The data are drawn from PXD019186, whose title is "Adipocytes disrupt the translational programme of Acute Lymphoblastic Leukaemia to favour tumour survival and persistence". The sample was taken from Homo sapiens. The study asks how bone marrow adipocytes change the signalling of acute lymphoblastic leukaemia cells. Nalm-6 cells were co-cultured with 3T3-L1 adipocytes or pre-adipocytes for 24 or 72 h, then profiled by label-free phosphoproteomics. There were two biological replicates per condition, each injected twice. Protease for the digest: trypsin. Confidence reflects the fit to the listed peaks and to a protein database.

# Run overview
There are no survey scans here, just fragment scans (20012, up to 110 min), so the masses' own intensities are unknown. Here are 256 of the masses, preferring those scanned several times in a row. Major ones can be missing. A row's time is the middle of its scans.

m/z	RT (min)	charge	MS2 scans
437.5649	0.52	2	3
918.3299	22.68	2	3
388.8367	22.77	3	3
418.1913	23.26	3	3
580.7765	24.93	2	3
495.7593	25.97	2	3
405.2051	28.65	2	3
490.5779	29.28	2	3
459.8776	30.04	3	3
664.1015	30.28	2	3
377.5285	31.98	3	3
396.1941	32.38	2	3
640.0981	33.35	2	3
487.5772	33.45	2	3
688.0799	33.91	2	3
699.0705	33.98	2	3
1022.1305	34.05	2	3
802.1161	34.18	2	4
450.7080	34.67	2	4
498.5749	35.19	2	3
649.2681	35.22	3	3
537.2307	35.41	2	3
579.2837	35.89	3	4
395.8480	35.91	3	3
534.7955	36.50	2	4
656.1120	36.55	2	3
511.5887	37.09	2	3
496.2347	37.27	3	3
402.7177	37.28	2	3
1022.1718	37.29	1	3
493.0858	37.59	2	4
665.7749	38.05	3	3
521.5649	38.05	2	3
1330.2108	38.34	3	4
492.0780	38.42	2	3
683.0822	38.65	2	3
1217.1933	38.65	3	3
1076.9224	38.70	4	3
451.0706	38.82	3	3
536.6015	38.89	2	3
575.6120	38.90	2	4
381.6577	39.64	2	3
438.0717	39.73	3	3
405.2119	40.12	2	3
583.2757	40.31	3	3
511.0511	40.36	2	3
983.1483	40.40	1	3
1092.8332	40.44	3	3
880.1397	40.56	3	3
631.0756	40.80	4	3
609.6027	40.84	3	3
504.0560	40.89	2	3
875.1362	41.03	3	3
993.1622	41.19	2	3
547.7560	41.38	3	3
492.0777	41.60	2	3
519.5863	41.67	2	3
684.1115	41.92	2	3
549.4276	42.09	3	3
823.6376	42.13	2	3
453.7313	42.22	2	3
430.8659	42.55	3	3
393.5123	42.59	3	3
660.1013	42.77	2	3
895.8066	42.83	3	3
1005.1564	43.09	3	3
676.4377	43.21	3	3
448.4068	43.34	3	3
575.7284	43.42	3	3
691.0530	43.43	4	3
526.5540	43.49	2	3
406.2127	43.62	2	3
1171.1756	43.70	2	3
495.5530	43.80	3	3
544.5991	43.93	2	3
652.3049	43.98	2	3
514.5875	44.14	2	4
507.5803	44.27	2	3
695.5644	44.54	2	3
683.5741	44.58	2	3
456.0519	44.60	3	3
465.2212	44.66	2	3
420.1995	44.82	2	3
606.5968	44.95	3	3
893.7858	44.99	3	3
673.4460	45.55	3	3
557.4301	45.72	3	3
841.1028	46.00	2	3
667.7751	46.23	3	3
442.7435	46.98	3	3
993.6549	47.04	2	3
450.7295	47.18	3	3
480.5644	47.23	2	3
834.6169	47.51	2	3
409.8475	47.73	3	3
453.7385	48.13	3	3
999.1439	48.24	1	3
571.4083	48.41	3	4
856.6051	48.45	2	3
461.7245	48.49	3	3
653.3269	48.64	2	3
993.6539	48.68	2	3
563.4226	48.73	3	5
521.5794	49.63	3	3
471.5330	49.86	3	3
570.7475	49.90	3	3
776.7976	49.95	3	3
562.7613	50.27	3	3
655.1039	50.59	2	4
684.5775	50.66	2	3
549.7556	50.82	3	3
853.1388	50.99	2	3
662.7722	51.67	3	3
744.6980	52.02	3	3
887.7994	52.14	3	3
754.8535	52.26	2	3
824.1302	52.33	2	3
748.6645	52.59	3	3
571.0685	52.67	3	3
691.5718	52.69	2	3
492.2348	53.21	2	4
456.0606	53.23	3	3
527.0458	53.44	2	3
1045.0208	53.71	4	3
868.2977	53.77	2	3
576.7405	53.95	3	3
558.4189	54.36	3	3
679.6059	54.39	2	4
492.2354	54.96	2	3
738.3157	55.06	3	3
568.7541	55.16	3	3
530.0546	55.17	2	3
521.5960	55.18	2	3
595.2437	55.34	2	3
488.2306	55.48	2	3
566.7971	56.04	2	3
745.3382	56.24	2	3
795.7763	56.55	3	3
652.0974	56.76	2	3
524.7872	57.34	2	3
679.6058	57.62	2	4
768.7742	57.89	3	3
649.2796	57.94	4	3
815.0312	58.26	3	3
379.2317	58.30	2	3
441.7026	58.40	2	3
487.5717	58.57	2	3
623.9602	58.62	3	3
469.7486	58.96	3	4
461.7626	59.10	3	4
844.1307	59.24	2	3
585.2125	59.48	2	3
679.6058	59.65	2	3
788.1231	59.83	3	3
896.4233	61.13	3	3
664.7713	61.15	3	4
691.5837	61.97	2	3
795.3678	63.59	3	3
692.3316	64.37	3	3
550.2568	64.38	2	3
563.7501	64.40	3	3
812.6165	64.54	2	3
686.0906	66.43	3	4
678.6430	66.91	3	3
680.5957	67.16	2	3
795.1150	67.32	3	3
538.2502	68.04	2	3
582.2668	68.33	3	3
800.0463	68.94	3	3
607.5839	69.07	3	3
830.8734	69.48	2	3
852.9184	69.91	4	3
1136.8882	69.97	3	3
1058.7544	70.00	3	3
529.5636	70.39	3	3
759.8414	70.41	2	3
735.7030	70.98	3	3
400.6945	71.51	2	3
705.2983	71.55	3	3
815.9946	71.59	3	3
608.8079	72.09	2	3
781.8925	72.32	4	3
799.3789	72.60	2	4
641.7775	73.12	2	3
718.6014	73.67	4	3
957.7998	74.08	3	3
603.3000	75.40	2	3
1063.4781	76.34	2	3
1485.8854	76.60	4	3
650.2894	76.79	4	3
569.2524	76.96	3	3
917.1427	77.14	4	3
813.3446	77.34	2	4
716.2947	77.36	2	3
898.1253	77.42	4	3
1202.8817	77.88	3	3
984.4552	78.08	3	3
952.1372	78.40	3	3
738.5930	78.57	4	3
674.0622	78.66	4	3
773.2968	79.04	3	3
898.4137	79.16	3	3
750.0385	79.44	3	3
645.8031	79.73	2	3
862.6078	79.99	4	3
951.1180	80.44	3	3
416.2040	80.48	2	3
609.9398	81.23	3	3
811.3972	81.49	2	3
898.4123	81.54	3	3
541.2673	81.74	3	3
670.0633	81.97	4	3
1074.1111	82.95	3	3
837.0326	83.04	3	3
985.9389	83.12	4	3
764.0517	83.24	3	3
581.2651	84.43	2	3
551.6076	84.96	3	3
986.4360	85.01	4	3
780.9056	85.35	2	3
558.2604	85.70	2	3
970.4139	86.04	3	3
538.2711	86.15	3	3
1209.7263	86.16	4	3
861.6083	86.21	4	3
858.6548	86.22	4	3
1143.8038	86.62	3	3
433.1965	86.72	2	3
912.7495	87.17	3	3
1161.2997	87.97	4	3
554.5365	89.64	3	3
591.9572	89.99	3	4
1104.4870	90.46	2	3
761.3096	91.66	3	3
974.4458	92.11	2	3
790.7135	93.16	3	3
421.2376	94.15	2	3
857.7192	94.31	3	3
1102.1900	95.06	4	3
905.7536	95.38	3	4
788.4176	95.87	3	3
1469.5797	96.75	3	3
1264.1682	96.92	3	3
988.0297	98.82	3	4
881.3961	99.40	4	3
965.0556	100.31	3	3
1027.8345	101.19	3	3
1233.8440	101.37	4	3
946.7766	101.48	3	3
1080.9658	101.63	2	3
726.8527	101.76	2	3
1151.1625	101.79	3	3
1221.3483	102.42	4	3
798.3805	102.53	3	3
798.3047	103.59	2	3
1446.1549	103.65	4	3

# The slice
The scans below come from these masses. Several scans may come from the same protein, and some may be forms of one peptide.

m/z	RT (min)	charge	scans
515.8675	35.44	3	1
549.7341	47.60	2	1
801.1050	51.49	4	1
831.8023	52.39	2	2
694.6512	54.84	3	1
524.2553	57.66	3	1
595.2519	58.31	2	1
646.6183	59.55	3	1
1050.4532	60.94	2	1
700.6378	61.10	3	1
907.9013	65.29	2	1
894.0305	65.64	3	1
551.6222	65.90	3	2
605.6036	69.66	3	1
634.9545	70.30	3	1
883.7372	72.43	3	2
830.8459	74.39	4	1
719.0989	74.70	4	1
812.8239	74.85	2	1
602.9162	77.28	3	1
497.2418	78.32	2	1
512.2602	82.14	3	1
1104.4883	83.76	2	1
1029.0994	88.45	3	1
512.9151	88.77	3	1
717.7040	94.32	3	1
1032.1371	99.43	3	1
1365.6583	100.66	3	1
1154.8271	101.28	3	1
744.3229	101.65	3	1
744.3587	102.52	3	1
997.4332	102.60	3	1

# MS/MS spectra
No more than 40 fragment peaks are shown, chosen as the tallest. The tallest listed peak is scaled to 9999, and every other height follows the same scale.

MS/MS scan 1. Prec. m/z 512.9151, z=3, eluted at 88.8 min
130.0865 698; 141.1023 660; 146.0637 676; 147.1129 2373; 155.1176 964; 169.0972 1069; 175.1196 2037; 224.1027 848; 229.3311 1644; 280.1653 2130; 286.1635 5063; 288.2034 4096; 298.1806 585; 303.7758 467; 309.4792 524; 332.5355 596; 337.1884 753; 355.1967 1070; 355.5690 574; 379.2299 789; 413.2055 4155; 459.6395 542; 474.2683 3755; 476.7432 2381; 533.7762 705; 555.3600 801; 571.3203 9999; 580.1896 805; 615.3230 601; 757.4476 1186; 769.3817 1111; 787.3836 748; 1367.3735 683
What it could be:
1. ATSLPS(+79.97)LDTPGELR (confidence 30%)
2. ATS(+79.97)LPSLDTPGELR (confidence 30%)
3. AT(+79.97)SLPSLDTPGELR (confidence 20%)
4. ATSLPSLDT(+79.97)PGELR (confidence 10%)
These differ only in where the modification sits.
Protein: Docking protein 3 (DOK3, Q7L591)
Marked peaks for the first candidate:
175.1196: y1
286.1635: y5^2
288.2034: y2
355.1967: b4-H2O
474.2683: y4
533.7762: y10-H3PO4^2
571.3203: y5
769.3817: y7-H2O

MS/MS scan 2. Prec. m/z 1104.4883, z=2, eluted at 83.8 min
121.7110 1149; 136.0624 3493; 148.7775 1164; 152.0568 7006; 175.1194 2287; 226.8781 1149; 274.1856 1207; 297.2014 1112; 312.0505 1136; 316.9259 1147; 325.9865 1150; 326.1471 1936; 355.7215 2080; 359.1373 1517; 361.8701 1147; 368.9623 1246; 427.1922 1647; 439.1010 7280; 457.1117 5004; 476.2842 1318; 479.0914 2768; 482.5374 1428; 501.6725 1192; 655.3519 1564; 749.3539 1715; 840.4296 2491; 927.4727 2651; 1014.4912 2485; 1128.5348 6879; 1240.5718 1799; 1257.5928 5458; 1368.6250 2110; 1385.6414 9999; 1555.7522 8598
What it could be:
1. TQS(+79.97)QQGLQENSSGQSFFVR (confidence 55%)
2. T(+79.97)QSQQGLQENSSGQSFFVR (confidence 45%)
These differ only in where the modification sits.
Protein: B-cell receptor CD22 (CD22, P20273)
Marked peaks for the first candidate:
175.1194: y1
274.1856: y2
427.1922: b4-H3PO4
655.3519: y5
840.4296: y7
927.4727: y8
1014.4912: y9
1128.5348: y10
1240.5718: y11-NH3
1257.5928: y11
1368.6250: y12-NH3
1385.6414: y12
1555.7522: y14

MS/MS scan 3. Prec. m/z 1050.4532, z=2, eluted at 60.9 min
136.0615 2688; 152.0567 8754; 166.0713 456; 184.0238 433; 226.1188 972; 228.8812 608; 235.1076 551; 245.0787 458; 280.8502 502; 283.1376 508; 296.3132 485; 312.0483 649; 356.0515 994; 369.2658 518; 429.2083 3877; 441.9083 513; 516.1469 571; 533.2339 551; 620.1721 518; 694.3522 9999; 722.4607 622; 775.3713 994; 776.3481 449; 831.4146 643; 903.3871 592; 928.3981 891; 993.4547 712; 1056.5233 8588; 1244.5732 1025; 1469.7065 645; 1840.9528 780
What it could be:
1. YAQTS(+79.97)PQGMPQHPPAPQGQ (confidence 75%)
2. YAQT(+79.97)SPQGMPQHPPAPQGQ (confidence 15%)
These differ only in where the modification sits.
Protein: Far upstream element-binding protein 1 (FUBP1, Q96AE4)
Marked peaks for the first candidate:
226.1188: int. PQ
235.1076: b2
283.1376: int. PQG
429.2083: y4
533.2339: b5-H3PO4
694.3522: y7
831.4146: y8
1056.5233: y10
1244.5732: y12
1469.7065: y14

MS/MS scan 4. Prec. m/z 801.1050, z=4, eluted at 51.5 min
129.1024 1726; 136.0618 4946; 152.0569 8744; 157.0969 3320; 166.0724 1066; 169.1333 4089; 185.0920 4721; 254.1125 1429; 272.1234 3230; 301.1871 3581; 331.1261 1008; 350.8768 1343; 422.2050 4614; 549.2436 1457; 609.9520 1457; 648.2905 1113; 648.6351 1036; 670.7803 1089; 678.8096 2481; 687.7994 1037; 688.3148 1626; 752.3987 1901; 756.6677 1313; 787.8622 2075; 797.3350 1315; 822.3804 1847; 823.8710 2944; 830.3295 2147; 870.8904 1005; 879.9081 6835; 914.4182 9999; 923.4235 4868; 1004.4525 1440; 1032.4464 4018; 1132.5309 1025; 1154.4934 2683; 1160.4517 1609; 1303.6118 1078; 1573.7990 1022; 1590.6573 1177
What it could be:
1. SPSPSSPAAVNHHSSSDISPVSNESTSSS(+79.97)PGK (confidence 45%)
2. SPSPSSPAAVNHHSSSDISPVSNESTS(+79.97)SSPGK (confidence 15%)
3. SPSPSSPAAVNHHSSSDISPVSNES(+79.97)TSSSPGK (confidence 10%)
4. SPSPSSPAAVNHHSSSDISPVSNESTSS(+79.97)SPGK (confidence 10%)
These differ only in where the modification sits.
Protein: Peroxisomal membrane protein PEX14 (PEX14, O75381), if the peptide is right
Marked peaks for the first candidate:
129.1024: y1-H2O
157.0969: a2
185.0920: b2
254.1125: b3-H2O
272.1234: b3
301.1871: y3
331.1261: int. SNE
549.2436: b17^3
678.8096: b14^2
830.3295: y8
870.8904: b18-H2O^2
879.9081: b18^2
914.4182: b19-H2O^2
923.4235: b19^2
1132.5309: b12
1160.4517: y11

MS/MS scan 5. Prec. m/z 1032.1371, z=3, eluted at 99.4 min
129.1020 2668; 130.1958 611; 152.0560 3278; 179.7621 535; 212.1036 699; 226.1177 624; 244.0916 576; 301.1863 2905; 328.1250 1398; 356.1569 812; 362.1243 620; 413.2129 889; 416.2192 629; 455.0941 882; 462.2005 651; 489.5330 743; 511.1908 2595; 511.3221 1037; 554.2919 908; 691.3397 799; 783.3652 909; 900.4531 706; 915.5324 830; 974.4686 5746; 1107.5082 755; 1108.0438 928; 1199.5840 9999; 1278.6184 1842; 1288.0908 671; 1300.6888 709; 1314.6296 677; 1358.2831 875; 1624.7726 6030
What it could be:
1. S(+79.97)NSGLGGEVSGVMSKPNVDPQPWFQDGPK (confidence 50%)
2. SNS(+79.97)GLGGEVSGVMSKPNVDPQPWFQDGPK (confidence 35%)
These differ only in where the modification sits.
Protein: LIM domain-containing protein 1 (LIMD1, Q9UGP4)
Marked peaks for the first candidate:
129.1020: y1-H2O
212.1036: int. PN
226.1177: int. PQ
244.0916: int. QD
301.1863: y3
328.1250: b4-H3PO4
416.2192: y4
691.3397: y6
783.3652: b9-H3PO4
974.4686: y8
1199.5840: y10
1278.6184: y24^2
1314.6296: y11
1624.7726: y14

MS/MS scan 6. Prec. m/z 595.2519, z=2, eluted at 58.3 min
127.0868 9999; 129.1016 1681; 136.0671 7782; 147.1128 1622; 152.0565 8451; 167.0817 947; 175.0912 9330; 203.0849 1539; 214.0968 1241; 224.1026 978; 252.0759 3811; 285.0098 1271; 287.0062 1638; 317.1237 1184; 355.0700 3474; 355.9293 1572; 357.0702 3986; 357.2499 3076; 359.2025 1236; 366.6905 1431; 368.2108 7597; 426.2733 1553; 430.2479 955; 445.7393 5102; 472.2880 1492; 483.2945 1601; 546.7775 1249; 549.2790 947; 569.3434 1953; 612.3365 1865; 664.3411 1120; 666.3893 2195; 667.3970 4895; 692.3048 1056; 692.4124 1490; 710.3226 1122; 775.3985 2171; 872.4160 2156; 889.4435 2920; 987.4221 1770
What it could be:
1. AMNYEGS(+79.97)PIK (confidence 99%)
Protein: Nucleophosmin (NPM1, P06748)
Marked peaks:
129.1016: y1-H2O
147.1128: y1
175.0912: a2
203.0849: b2
317.1237: b3
357.2499: y3
426.2733: y4-H3PO4
483.2945: y5-H3PO4
612.3365: y6-H3PO4
692.3048: y6-H2O
775.3985: y7-H3PO4
889.4435: y8-H3PO4
987.4221: y8

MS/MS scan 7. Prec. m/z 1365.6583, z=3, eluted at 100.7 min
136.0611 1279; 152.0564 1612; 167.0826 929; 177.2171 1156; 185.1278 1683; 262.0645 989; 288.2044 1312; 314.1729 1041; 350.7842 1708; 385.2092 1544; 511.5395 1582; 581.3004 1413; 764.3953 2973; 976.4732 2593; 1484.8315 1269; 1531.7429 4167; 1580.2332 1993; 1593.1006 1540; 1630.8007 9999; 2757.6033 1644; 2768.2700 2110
What it could be:
1. LAEAPSPAPTPSPTPVEDLGPQTSTSPGRLS(+79.97)PDFAEELR (confidence 15%)
2. LAEAPSPAPTPS(+79.97)PTPVEDLGPQTSTSPGRLSPDFAEELR (confidence 15%)
3. LAEAPSPAPTPSPTPVEDLGPQTSTS(+79.97)PGRLSPDFAEELR (confidence 15%)
4. LAEAPSPAPTPSPT(+79.97)PVEDLGPQTSTSPGRLSPDFAEELR (confidence 5%)
These differ only in where the modification sits.
Protein: a variant or close relative of Protein scribble homolog (SCRIB, Q14160), if the peptide is right
Marked peaks for the first candidate:
185.1278: b2
288.2044: y2
314.1729: b3
385.2092: b4
764.3953: y6
976.4732: y8
1531.7429: y29-H3PO4^2
1630.8007: y31-H3PO4^2

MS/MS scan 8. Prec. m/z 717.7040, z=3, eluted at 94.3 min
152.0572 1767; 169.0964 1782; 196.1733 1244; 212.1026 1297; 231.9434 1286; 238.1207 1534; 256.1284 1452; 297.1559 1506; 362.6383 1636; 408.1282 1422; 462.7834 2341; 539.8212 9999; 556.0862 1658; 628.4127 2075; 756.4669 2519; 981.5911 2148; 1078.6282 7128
What it could be:
1. SS(+79.97)PAPNLAPASPGPAQLQLVR (confidence 60%)
2. S(+79.97)SPAPNLAPASPGPAQLQLVR (confidence 15%)
3. SSPAPNLAPAS(+79.97)PGPAQLQLVR (confidence 15%)
These differ only in where the modification sits.
Protein: KN motif and ankyrin repeat domain-containing protein 3 (KANK3, Q6NY19)
Marked peaks for the first candidate:
169.0964: int. PA
212.1026: int. PN
256.1284: int. PAS
297.1559: int. PAQ
462.7834: y8^2
539.8212: y10^2
628.4127: y5
756.4669: y6
981.5911: y9
1078.6282: y10

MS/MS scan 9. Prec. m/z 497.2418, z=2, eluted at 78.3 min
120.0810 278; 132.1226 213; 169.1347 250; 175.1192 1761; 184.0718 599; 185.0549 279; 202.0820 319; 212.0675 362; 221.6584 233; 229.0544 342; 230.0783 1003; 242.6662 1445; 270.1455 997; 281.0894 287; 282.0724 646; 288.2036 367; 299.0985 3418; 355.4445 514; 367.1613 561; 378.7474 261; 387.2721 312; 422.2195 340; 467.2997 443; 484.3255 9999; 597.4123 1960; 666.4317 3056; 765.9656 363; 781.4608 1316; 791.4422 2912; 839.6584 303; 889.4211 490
What it could be:
1. NDS(+79.97)LPVLR (confidence 99%)
Protein: Isoform 5 of Mitochondrial fission factor (MFF, Q9GZY8-5)
Marked peaks:
175.1192: y1
202.0820: a2
212.0675: b2-H2O
230.0783: b2
242.6662: y4^2
281.0894: int. S(+79.97)L
288.2036: y2
299.0985: b3-H3PO4
387.2721: y3
467.2997: y4-NH3
484.3255: y4
597.4123: y5
666.4317: y6-H3PO4
781.4608: y7-H3PO4

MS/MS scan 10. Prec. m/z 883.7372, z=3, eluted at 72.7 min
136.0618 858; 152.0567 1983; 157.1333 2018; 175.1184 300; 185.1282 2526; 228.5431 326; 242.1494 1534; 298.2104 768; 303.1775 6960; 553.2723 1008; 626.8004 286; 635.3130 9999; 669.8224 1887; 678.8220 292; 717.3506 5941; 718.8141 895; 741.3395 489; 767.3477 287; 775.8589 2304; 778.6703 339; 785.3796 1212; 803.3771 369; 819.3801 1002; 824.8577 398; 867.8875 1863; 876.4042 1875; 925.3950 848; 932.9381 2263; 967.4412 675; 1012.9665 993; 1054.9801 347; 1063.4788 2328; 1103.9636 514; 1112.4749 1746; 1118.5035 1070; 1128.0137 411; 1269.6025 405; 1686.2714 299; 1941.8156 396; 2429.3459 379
What it could be:
1. ALIQTC(+57.02)LNSPDS(+79.97)PPRSDPTTDQR (confidence 99%)
Protein: Serum response factor (SRF, P11831)
Marked peaks:
157.1333: a2
175.1184: y1
185.1282: b2
242.1494: int. IQ
298.2104: b3
303.1775: y2
553.2723: int. PPRSD
626.8004: y11-NH3^2
635.3130: y11^2
669.8224: y12-H3PO4^2
717.3506: y6
718.8141: y12^2
775.8589: y14-H3PO4^2
819.3801: y15-H3PO4^2
824.8577: y14^2
876.4042: y16-H3PO4^2
925.3950: y16^2
932.9381: y17-H3PO4^2
1012.9665: y18-H3PO4^2
1063.4788: y19-H3PO4^2
1103.9636: y19-NH3^2
1112.4749: y19^2
1269.6025: y11

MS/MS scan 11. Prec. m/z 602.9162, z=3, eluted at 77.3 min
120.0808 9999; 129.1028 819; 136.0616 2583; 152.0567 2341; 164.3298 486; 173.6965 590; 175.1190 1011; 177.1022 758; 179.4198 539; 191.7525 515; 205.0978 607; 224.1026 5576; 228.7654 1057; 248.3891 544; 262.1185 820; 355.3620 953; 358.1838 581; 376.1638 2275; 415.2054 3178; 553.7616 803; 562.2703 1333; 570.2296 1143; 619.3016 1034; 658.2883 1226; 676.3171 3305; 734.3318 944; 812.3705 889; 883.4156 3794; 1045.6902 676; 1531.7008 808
What it could be:
1. FGGNPGGFGNQGGFGNS(+79.97)R (confidence 99%)
Protein: TAR DNA-binding protein 43 (TARDBP, Q13148)
Marked peaks:
120.0808: Imm-F
175.1190: y1
177.1022: a2
205.0978: b2
262.1185: b3
358.1838: y3-H3PO4
376.1638: b4
415.2054: y4-H3PO4
562.2703: y5-H3PO4
570.2296: b7-NH3
619.3016: y6-H3PO4
676.3171: y7-H3PO4
734.3318: b8

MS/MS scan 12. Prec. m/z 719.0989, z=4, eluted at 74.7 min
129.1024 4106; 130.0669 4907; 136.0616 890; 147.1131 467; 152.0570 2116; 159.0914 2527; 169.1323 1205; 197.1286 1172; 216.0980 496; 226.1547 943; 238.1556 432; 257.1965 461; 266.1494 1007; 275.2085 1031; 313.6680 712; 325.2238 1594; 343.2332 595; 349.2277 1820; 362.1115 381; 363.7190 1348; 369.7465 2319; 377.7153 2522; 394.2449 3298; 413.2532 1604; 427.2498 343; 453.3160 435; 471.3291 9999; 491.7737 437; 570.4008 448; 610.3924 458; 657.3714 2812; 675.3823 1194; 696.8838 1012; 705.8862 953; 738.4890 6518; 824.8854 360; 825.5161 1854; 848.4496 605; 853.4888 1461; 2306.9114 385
What it could be: not identified

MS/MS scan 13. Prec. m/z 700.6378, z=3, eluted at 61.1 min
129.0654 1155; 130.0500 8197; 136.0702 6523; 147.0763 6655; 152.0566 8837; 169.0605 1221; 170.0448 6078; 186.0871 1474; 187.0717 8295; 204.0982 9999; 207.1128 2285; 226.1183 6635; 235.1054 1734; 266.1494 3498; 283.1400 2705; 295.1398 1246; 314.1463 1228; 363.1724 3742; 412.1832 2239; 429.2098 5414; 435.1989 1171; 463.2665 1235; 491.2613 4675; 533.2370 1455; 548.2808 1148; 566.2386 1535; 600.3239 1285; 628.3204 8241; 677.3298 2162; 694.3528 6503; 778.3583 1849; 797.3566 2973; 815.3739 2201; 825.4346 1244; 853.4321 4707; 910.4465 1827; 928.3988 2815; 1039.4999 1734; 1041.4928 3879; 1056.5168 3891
What it could be:
1. YAQTS(+79.97)PQGMPQHPPAPQGQ (confidence 90%)
2. YAQT(+79.97)SPQGMPQHPPAPQGQ (confidence 5%)
These differ only in where the modification sits.
Protein: Far upstream element-binding protein 1 (FUBP1, Q96AE4)
Marked peaks for the first candidate:
129.0654: y1-H2O
130.0500: y1-NH3
147.0763: y1
186.0871: y2-H2O
187.0717: y2-NH3
204.0982: y2
207.1128: a2
226.1183: int. PQ
235.1054: b2
266.1494: int. PPA
283.1400: int. PQG
314.1463: y3-H2O
363.1724: b3
412.1832: y4-NH3
429.2098: y4
491.2613: int. PPAPQ
533.2370: b5-H3PO4
548.2808: int. PPAPQG
628.3204: int. PQHPPA
677.3298: y7-NH3
694.3528: y7
815.3739: b8-H3PO4
1039.4999: y10-NH3
1056.5168: y10

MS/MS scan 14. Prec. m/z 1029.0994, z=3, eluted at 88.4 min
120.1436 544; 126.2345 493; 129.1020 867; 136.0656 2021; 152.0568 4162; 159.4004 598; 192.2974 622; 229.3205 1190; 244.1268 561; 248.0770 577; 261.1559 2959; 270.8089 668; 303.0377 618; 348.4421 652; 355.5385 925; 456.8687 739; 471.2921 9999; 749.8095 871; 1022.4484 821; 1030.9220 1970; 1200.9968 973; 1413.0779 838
What it could be:
1. KPVNYS(+79.97)QFDHSDSDDDFVS(+79.97)ATVPLNK (confidence 5%)
2. KPVNY(+79.97)SQFDHSDSDDDFVS(+79.97)ATVPLNK (confidence 5%)
3. KPVNYSQFDHS(+79.97)DSDDDFVS(+79.97)ATVPLNK (confidence 5%)
4. KPVNYSQFDHSDS(+79.97)DDDFVS(+79.97)ATVPLNK (confidence 5%)
These differ only in where the modification sits.
Protein: RAD51-associated protein 1 (RAD51AP1, Q96B01), if the peptide is right
Marked peaks for the first candidate:
129.1020: y1-H2O
244.1268: y2-NH3
261.1559: y2
471.2921: y4
749.8095: b12^2
1413.0779: b24^2

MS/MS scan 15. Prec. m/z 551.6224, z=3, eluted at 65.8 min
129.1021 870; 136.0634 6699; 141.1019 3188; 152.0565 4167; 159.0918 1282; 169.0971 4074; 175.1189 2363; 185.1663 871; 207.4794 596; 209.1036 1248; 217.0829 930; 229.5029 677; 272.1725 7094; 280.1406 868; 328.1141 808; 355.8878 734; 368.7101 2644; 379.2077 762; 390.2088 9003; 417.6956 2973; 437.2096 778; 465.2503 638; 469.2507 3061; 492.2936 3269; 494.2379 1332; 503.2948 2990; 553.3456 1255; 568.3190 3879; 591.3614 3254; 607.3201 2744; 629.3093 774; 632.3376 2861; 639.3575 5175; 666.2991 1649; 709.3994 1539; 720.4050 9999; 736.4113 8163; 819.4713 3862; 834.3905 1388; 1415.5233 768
What it could be:
1. IVAHAVEVPAVQS(+79.97)PR (confidence 99%)
Protein: Sororin (CDCA5, Q96FF9)
Marked peaks:
141.1019: int. PA-CO
169.0971: int. PA
175.1189: y1
185.1663: a2
209.1036: int. AH
272.1725: y2
280.1406: int. AHA
368.7101: y7-H3PO4^2
379.2077: int. VAHA
417.6956: y7^2
469.2507: y4-H3PO4
492.2936: b5
568.3190: y5-H3PO4
591.3614: b6
639.3575: y6-H3PO4
666.2991: y5
720.4050: b7
736.4113: y7-H3PO4
819.4713: b8
834.3905: y7

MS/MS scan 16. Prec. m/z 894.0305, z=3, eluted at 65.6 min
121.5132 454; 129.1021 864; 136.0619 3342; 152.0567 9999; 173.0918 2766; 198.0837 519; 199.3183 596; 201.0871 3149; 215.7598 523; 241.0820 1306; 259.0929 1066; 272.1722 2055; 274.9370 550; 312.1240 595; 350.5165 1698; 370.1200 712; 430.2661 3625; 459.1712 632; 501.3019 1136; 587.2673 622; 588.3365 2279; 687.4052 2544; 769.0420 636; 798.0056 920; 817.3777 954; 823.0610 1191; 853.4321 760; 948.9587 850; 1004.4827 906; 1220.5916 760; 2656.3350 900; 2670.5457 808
What it could be:
1. AEEEEAS(+79.97)T(+79.97)EEEDKEGAVVSAPSVK (confidence 90%)
Protein: Protein scribble homolog (SCRIB, Q14160)
Marked peaks:
129.1021: y1-H2O
173.0918: a2
201.0871: b2
312.1240: b3-H2O
430.2661: y4
459.1712: b4
501.3019: y5
588.3365: y6
687.4052: y7

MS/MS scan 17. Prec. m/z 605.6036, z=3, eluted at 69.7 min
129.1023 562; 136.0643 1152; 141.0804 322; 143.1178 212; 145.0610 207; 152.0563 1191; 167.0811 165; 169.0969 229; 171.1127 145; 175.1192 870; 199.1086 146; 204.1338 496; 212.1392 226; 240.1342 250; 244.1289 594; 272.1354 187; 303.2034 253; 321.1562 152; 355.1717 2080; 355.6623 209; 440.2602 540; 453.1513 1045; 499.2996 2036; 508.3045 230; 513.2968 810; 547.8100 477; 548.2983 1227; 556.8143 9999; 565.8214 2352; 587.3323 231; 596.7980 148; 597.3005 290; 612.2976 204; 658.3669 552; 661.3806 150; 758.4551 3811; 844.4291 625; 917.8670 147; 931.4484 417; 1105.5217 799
What it could be:
1. SGVAS(+79.97)VESSSGEAFHVGK (confidence 85%)
Protein: Alpha-2-HS-glycoprotein (AHSG, P12763, Bos taurus), a common contaminant
Marked peaks:
129.1023: y1-H2O
145.0610: b2
204.1338: y2
244.1289: b3
303.2034: y3
440.2602: y4
587.3323: y5
612.2976: b7-H3PO4
658.3669: y6
844.4291: y8
931.4484: y9
1105.5217: y11

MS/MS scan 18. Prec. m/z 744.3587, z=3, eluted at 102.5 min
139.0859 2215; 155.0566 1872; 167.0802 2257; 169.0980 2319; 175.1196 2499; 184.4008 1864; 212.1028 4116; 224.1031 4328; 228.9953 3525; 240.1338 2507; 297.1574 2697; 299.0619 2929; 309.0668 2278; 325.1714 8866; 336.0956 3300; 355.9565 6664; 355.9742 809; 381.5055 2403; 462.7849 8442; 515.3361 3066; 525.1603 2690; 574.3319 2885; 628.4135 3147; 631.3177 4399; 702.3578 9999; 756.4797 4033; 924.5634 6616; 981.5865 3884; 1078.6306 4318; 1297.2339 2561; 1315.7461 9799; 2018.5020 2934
What it could be:
1. SS(+79.97)PAPNLAPAS(+79.97)PGPAQLQLVR (confidence 70%)
2. S(+79.97)SPAPNLAPAS(+79.97)PGPAQLQLVR (confidence 15%)
These differ only in where the modification sits.
Protein: KN motif and ankyrin repeat domain-containing protein 3 (KANK3, Q6NY19)
Marked peaks for the first candidate:
175.1196: y1
240.1338: int. APA
297.1574: int. PAQ
336.0956: int. S(+79.97)PA
462.7849: y8^2
515.3361: y4
574.3319: y11-H3PO4^2
628.4135: y5
756.4797: y6
924.5634: y8
981.5865: y9
1078.6306: y10
1315.7461: y13-H3PO4

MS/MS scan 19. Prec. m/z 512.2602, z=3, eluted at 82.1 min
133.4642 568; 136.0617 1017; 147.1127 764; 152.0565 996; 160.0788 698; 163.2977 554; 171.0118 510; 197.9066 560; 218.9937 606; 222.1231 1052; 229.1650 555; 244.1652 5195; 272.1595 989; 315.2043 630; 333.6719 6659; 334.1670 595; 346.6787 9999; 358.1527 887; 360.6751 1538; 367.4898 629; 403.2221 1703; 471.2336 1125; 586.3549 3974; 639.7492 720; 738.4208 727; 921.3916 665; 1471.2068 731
What it could be:
1. HYGITS(+79.97)PISLAAPK (confidence 80%)
2. HYGIT(+79.97)SPISLAAPK (confidence 10%)
These differ only in where the modification sits.
Protein: Poly(A) polymerase alpha (PAPOLA, P51003)
Marked peaks for the first candidate:
147.1127: y1
244.1652: y2
272.1595: int. GIT
315.2043: y3
358.1527: b3
471.2336: b4
586.3549: y6

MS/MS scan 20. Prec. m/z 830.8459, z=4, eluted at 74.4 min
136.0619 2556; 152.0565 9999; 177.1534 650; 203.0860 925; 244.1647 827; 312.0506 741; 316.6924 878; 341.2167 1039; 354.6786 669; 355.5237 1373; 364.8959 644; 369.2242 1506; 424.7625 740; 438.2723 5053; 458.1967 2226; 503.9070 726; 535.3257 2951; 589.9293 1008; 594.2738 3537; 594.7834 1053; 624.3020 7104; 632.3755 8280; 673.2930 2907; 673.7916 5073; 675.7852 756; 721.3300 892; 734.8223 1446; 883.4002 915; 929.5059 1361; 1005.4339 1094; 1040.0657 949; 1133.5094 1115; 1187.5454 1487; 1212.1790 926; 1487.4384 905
What it could be:
1. RADDFPVRDDPS(+79.97)DVT(+79.97)DEDEGPAEPPPPPK (confidence 90%)
Protein: Rab-like protein 6 (RABL6, Q3YEC7)
Marked peaks:
244.1647: y2
316.6924: y6^2
341.2167: y3
438.2723: y4
458.1967: b4
535.3257: y5
594.2738: b10^2
632.3755: y6
734.8223: b13-H3PO4^2
929.5059: y9
1187.5454: b10

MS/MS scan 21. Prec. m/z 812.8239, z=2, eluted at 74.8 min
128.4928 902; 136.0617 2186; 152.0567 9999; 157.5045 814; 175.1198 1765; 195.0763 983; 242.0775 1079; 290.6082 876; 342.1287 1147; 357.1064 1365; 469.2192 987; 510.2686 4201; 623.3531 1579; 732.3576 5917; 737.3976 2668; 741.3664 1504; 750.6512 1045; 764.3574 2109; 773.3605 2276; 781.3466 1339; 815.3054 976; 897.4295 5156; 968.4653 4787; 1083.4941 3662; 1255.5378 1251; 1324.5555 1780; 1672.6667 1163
What it could be:
1. TTS(+79.97)GDDAC(+57.02)NLTSFR (confidence 70%)
2. T(+79.97)TSGDDAC(+57.02)NLTSFR (confidence 10%)
3. TT(+79.97)SGDDAC(+57.02)NLTSFR (confidence 10%)
These differ only in where the modification sits.
Protein: Dedicator of cytokinesis protein 7 (DOCK7, Q96N67)
Marked peaks for the first candidate:
175.1198: y1
510.2686: y4
623.3531: y5
737.3976: y6
897.4295: y7
968.4653: y8
1083.4941: y9
1255.5378: y11
1324.5555: y12-H3PO4

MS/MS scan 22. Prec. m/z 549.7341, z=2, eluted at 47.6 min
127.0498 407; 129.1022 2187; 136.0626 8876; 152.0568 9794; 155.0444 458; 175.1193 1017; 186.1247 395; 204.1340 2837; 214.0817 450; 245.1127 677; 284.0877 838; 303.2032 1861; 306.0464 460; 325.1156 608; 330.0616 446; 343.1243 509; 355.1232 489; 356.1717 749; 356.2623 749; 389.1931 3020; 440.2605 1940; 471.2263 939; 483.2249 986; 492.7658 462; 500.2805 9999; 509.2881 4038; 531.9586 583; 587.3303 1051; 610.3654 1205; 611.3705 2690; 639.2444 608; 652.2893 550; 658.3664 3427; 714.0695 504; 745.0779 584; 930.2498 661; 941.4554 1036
Against scan 17, the neutral mass is about 716.34 Da lighter. Shared peaks include scan 17's y2, y3, y4, y5 and y6.
What it could be:
1. S(+79.97)SGEAFHVGK (confidence 60%)
2. SS(+79.97)GEAFHVGK (confidence 35%)
These differ only in where the modification sits.
Protein: Alpha-2-HS-glycoprotein (AHSG, P12763, Bos taurus), a common contaminant
Marked peaks for the first candidate:
129.1022: y1-H2O
186.1247: y2-H2O
204.1340: y2
214.0817: b3-H3PO4
303.2032: y3
343.1243: b4-H3PO4
440.2605: y4
587.3303: y5
658.3664: y6

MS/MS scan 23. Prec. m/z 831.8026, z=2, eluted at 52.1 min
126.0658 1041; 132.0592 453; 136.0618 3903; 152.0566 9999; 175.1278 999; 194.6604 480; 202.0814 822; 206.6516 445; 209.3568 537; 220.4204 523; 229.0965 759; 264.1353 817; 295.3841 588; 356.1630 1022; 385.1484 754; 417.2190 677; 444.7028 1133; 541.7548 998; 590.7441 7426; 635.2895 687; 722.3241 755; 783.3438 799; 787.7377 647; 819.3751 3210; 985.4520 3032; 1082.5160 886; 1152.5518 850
What it could be:
1. NSNS(+79.97)PPS(+79.97)PSSMNQR (confidence 95%)
Protein: Interferon regulatory factor 2-binding protein 2 (IRF2BP2, Q7Z5L9)
Marked peaks:
202.0814: b2
385.1484: b4-H3PO4
417.2190: y3
444.7028: y8-H3PO4^2
541.7548: y10-H3PO4^2
590.7441: y10^2
635.2895: y5
722.3241: y6
819.3751: y7
985.4520: y9-H3PO4

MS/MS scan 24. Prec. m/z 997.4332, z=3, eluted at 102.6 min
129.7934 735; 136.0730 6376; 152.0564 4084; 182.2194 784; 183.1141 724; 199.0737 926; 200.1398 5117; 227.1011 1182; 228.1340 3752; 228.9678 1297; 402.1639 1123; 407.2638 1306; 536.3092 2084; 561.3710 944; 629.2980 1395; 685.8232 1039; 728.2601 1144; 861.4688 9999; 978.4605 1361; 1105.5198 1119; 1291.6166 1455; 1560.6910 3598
What it could be:
1. NLTANDPSQEYVAS(+79.97)EGEEDPEVEFLK (confidence 75%)
2. NLTANDPS(+79.97)QEYVASEGEEDPEVEFLK (confidence 10%)
3. NLTANDPSQEY(+79.97)VASEGEEDPEVEFLK (confidence 5%)
These differ only in where the modification sits.
Protein: Corepressor interacting with RBPJ 1 (CIR1, Q86X95)
Marked peaks for the first candidate:
136.0730: Imm-Y
200.1398: a2
227.1011: int. PE
228.1340: b2
402.1639: int. TAND
407.2638: y3
536.3092: y4
629.2980: b6
861.4688: y7
1105.5198: y9
1291.6166: y11
1560.6910: y14-H3PO4

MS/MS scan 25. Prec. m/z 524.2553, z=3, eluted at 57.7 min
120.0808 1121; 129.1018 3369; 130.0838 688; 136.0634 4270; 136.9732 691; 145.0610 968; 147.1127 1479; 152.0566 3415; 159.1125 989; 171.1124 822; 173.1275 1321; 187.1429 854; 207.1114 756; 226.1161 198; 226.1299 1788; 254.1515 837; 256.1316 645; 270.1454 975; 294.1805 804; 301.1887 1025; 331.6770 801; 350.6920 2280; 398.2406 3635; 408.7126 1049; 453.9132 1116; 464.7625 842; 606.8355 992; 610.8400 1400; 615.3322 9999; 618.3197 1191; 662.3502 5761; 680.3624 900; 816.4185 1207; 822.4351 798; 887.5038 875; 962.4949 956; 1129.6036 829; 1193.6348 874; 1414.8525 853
What it could be:
1. GSVSSVS(+79.97)PKPPSSFK (confidence 55%)
2. GSVSS(+79.97)VSPKPPSSFK (confidence 20%)
3. GSVS(+79.97)SVSPKPPSSFK (confidence 10%)
These differ only in where the modification sits.
Protein: Denticleless protein homolog (DTL, Q9NZJ0)
Marked peaks for the first candidate:
120.0808: Imm-F
129.1018: y1-H2O
130.0838: y1-NH3
145.0610: b2
147.1127: y1
226.1161: b3-H2O
294.1805: y2
331.6770: y6^2
615.3322: y12-H3PO4^2
662.3502: y6
887.5038: y8

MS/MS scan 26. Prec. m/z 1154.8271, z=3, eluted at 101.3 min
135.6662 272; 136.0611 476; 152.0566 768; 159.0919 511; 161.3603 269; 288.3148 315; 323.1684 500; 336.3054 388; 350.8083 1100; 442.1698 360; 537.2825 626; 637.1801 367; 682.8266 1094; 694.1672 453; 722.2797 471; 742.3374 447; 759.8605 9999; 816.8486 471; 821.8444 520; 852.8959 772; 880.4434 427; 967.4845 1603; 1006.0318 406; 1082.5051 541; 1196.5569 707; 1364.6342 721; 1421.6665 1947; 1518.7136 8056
What it could be:
1. S(+79.97)PTTS(+79.97)PIYHNGQDLSWPGPANDSTLEAQYR (confidence 45%)
2. S(+79.97)PTT(+79.97)SPIYHNGQDLSWPGPANDSTLEAQYR (confidence 5%)
3. S(+79.97)PTTSPIY(+79.97)HNGQDLSWPGPANDSTLEAQYR (confidence 5%)
4. S(+79.97)PT(+79.97)TSPIYHNGQDLSWPGPANDSTLEAQYR (confidence 5%)
These differ only in where the modification sits.
Protein: Docking protein 3 (DOK3, Q7L591), if the peptide is right
Marked peaks for the first candidate:
159.0919: Imm-W
323.1684: int. PGPA
537.2825: y4
682.8266: y12^2
722.2797: b12^2
759.8605: y14^2
852.8959: y15^2
880.4434: y7
967.4845: y8
1082.5051: y9
1196.5569: y10
1364.6342: y12
1421.6665: y13
1518.7136: y14

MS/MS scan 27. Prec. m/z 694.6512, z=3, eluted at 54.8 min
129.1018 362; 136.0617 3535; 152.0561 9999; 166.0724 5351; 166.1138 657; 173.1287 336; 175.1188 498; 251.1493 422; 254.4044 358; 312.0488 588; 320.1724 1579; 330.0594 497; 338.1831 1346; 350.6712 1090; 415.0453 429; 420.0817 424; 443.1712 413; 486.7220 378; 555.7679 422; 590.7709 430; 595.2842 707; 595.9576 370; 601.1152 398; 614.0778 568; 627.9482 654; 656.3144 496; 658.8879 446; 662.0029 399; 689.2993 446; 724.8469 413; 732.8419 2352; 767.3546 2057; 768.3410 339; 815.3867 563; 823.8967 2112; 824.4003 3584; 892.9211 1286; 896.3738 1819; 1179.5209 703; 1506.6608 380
What it could be:
1. SLHLS(+79.97)PQEQSASYQDRR (confidence 90%)
Protein: Kinetochore-associated protein DSN1 homolog (DSN1, Q9H410)
Marked peaks:
166.1138: y2^2
173.1287: a2
175.1188: y1
320.1724: b3-H2O
338.1831: b3
555.7679: y9^2
627.9482: y15^3
732.8419: y12^2
767.3546: y13-H3PO4^2
823.8967: y14-H3PO4^2
824.4003: y6

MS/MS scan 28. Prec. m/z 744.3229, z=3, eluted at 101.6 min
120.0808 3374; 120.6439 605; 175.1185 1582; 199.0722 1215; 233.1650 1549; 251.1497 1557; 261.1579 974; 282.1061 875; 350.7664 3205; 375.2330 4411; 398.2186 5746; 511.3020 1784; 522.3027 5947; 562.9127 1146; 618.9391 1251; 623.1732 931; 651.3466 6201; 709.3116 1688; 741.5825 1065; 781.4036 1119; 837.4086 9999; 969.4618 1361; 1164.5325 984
What it could be:
1. FIHLLDDDES(+79.97)EGEEFTVR (confidence 99%)
Protein: Recombining binding protein suppressor of hairless (RBPJ, Q06330)
Marked peaks:
120.0808: Imm-F
175.1185: y1
233.1650: a2
251.1497: int. IH
261.1579: b2
375.2330: y3
398.2186: b3
511.3020: b4
522.3027: y4
651.3466: y5
837.4086: y7
969.4618: b8

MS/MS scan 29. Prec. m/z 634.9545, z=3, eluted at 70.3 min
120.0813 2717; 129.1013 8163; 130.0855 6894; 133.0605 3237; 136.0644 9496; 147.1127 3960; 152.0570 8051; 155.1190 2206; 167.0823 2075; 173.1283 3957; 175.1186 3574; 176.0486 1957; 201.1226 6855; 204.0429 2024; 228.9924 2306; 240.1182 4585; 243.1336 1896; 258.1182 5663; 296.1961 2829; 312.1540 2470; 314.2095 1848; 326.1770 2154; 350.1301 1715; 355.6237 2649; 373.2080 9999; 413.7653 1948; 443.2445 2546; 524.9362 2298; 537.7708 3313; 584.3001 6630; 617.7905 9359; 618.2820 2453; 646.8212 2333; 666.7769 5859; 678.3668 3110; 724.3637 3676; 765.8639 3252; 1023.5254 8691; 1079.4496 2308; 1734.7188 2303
What it could be:
1. ISLEQPPNGSDT(+79.97)PNPEK (confidence 60%)
2. ISLEQPPNGS(+79.97)DTPNPEK (confidence 40%)
These differ only in where the modification sits.
Protein: Probable ATP-dependent RNA helicase DDX20 (DDX20, Q9UHI6)
Marked peaks for the first candidate:
129.1013: y1-H2O
130.0855: y1-NH3
147.1127: y1
173.1283: a2
201.1226: b2
243.1336: int. LE
296.1961: b3-H2O
314.2095: b3
373.2080: y3
443.2445: b4
584.3001: y5
617.7905: y12-H3PO4^2
666.7769: y12^2
1023.5254: b10

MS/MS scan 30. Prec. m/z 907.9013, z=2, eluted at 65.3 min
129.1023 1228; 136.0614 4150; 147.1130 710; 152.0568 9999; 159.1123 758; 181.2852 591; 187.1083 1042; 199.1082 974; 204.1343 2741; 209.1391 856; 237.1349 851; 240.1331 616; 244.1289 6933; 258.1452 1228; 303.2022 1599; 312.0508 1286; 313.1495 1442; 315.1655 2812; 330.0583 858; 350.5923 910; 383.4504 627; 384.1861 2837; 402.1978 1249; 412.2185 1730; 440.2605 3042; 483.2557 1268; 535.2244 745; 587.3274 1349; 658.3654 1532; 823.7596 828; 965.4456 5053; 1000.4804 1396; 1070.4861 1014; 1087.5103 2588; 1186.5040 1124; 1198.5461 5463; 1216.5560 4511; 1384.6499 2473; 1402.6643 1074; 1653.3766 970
Same neutral mass as scan 17, in a different charge state, but 4 min earlier. A modification may sit on another residue here, which would move the fragments between the two sites. The peaks in common include that scan's b3, y2, y3, y4, y5 and y6.
What it could be:
1. SGVASVESSS(+79.97)GEAFHVGK (confidence 55%)
2. SGVASVESS(+79.97)SGEAFHVGK (confidence 35%)
3. SGVASVES(+79.97)SSGEAFHVGK (confidence 10%)
These differ only in where the modification sits.
Protein: Alpha-2-HS-glycoprotein (AHSG, P12763, Bos taurus), a common contaminant
Marked peaks for the first candidate:
129.1023: y1-H2O
147.1130: y1
187.1083: y2-NH3
204.1343: y2
209.1391: int. HV-CO
237.1349: int. HV
240.1331: int. VAS-H2O
244.1289: b3
258.1452: int. VAS
303.2022: y3
315.1655: b4
384.1861: b5-H2O
402.1978: b5
440.2605: y4
483.2557: b6-H2O
587.3274: y5
658.3654: y6
1000.4804: y10-H3PO4
1087.5103: y11-H3PO4
1216.5560: y12-H3PO4
1402.6643: y14-H3PO4

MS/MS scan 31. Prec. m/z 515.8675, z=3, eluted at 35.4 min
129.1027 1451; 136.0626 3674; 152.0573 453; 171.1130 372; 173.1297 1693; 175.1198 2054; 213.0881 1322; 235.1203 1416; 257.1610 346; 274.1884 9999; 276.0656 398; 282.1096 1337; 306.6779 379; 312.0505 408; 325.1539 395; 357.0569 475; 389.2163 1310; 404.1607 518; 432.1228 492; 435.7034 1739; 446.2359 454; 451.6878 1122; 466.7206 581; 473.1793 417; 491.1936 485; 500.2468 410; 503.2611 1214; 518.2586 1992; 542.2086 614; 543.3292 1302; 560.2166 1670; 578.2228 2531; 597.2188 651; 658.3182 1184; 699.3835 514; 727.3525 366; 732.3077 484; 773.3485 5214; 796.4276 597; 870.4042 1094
What it could be:
1. KC(+57.02)DSSPDS(+79.97)AEDVR (confidence 99%)
Protein: Alpha-2-HS-glycoprotein (AHSG, P12763, Bos taurus), a common contaminant
Marked peaks:
175.1198: y1
213.0881: int. PD
257.1610: y2-NH3
274.1884: y2
276.0656: int. C(+57.02)D
389.2163: y3
404.1607: b3
435.7034: y8-H3PO4^2
473.1793: b4-H2O
491.1936: b4
500.2468: y4-H2O
518.2586: y4
560.2166: b5-H2O
578.2228: b5
658.3182: y6-H3PO4
773.3485: y7-H3PO4
870.4042: y8-H3PO4

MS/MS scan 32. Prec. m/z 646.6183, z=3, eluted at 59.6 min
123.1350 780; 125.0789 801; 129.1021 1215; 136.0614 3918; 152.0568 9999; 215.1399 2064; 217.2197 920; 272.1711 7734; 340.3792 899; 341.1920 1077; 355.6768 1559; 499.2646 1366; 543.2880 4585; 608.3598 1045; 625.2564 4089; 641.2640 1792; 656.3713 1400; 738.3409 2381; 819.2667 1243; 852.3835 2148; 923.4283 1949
What it could be:
1. AAHTEDINAC(+57.02)TLTTS(+79.97)PR (confidence 98%)
Protein: RAF proto-oncogene serine/threonine-protein kinase (RAF1, P04049)
Marked peaks:
215.1399: int. TL
272.1711: y2
341.1920: y3-H3PO4
543.2880: y5-H3PO4
625.2564: b6
641.2640: y5
656.3713: y6-H3PO4
738.3409: b7
852.3835: b8
923.4283: b9

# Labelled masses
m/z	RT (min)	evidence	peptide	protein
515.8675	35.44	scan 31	KC(+57.02)DSSPDS(+79.97)AEDVR	AHSG of Bos taurus, a contaminant
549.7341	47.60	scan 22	S(+79.97)SGEAFHVGK (site uncertain)	AHSG of Bos taurus, a contaminant
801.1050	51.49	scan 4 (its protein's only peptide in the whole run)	SPSPSSPAAVNHHSSSDISPVSNESTSSS(+79.97)PGK (only a guess)	PEX14, if the peptide is right (rests on one peptide)
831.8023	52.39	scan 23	NSNS(+79.97)PPS(+79.97)PSSMNQR	IRF2BP2
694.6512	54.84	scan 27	SLHLS(+79.97)PQEQSASYQDRR	DSN1
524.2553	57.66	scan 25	GSVSSVS(+79.97)PKPPSSFK (site uncertain)	DTL
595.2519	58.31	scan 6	AMNYEGS(+79.97)PIK	NPM1
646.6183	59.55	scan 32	AAHTEDINAC(+57.02)TLTTS(+79.97)PR	RAF1
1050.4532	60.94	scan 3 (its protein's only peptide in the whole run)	YAQTS(+79.97)PQGMPQHPPAPQGQ (site uncertain)	FUBP1 (rests on one peptide)
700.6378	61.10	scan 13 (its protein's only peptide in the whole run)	YAQTS(+79.97)PQGMPQHPPAPQGQ (site uncertain)	FUBP1 (rests on one peptide)
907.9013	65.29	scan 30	SGVASVESSS(+79.97)GEAFHVGK (site uncertain)	AHSG of Bos taurus, a contaminant
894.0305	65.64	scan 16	AEEEEAS(+79.97)T(+79.97)EEEDKEGAVVSAPSVK	SCRIB
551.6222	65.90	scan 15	IVAHAVEVPAVQS(+79.97)PR	CDCA5
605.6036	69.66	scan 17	SGVAS(+79.97)VESSSGEAFHVGK	AHSG of Bos taurus, a contaminant
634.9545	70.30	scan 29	ISLEQPPNGSDT(+79.97)PNPEK (site uncertain)	DDX20
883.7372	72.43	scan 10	ALIQTC(+57.02)LNSPDS(+79.97)PPRSDPTTDQR	SRF
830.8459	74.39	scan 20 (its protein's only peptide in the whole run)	RADDFPVRDDPS(+79.97)DVT(+79.97)DEDEGPAEPPPPPK	RABL6 (rests on one peptide)
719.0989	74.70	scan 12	not assigned	-
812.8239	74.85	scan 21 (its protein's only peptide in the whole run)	TTS(+79.97)GDDAC(+57.02)NLTSFR (site uncertain)	DOCK7 (rests on one peptide)
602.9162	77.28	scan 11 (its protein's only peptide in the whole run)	FGGNPGGFGNQGGFGNS(+79.97)R	TARDBP (rests on one peptide)
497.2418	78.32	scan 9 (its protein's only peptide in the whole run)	NDS(+79.97)LPVLR	MFF (rests on one peptide)
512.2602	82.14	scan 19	HYGITS(+79.97)PISLAAPK (site uncertain)	PAPOLA
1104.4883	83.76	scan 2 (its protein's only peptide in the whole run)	TQS(+79.97)QQGLQENSSGQSFFVR (site uncertain)	CD22 (rests on one peptide)
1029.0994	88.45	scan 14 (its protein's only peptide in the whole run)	KPVNYS(+79.97)QFDHSDSDDDFVS(+79.97)ATVPLNK (only a guess)	RAD51AP1, if the peptide is right (rests on one peptide)
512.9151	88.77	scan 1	ATSLPS(+79.97)LDTPGELR (site uncertain)	DOK3
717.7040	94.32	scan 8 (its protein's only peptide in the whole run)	SS(+79.97)PAPNLAPASPGPAQLQLVR (site uncertain)	KANK3 (rests on one peptide)
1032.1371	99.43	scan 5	S(+79.97)NSGLGGEVSGVMSKPNVDPQPWFQDGPK (site uncertain)	LIMD1
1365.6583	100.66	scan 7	LAEAPSPAPTPSPTPVEDLGPQTSTSPGRLS(+79.97)PDFAEELR (only a guess)	a variant or close relative of SCRIB, if the peptide is right
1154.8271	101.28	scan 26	S(+79.97)PTTS(+79.97)PIYHNGQDLSWPGPANDSTLEAQYR (only a guess)	DOK3, if the peptide is right
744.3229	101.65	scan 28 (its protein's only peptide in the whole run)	FIHLLDDDES(+79.97)EGEEFTVR	RBPJ (rests on one peptide)
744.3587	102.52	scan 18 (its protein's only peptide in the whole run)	SS(+79.97)PAPNLAPAS(+79.97)PGPAQLQLVR (site uncertain)	KANK3 (rests on one peptide)
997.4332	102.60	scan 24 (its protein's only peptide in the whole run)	NLTANDPSQEYVAS(+79.97)EGEEDPEVEFLK (site uncertain)	CIR1 (rests on one peptide)

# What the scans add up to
- Scans 17, 22, 30 and 31: 3 peptides of Alpha-2-HS-glycoprotein (AHSG, P12763, Bos taurus), a common contaminant. These scans cover residues 131-143 and 316-333 of its 359 residues.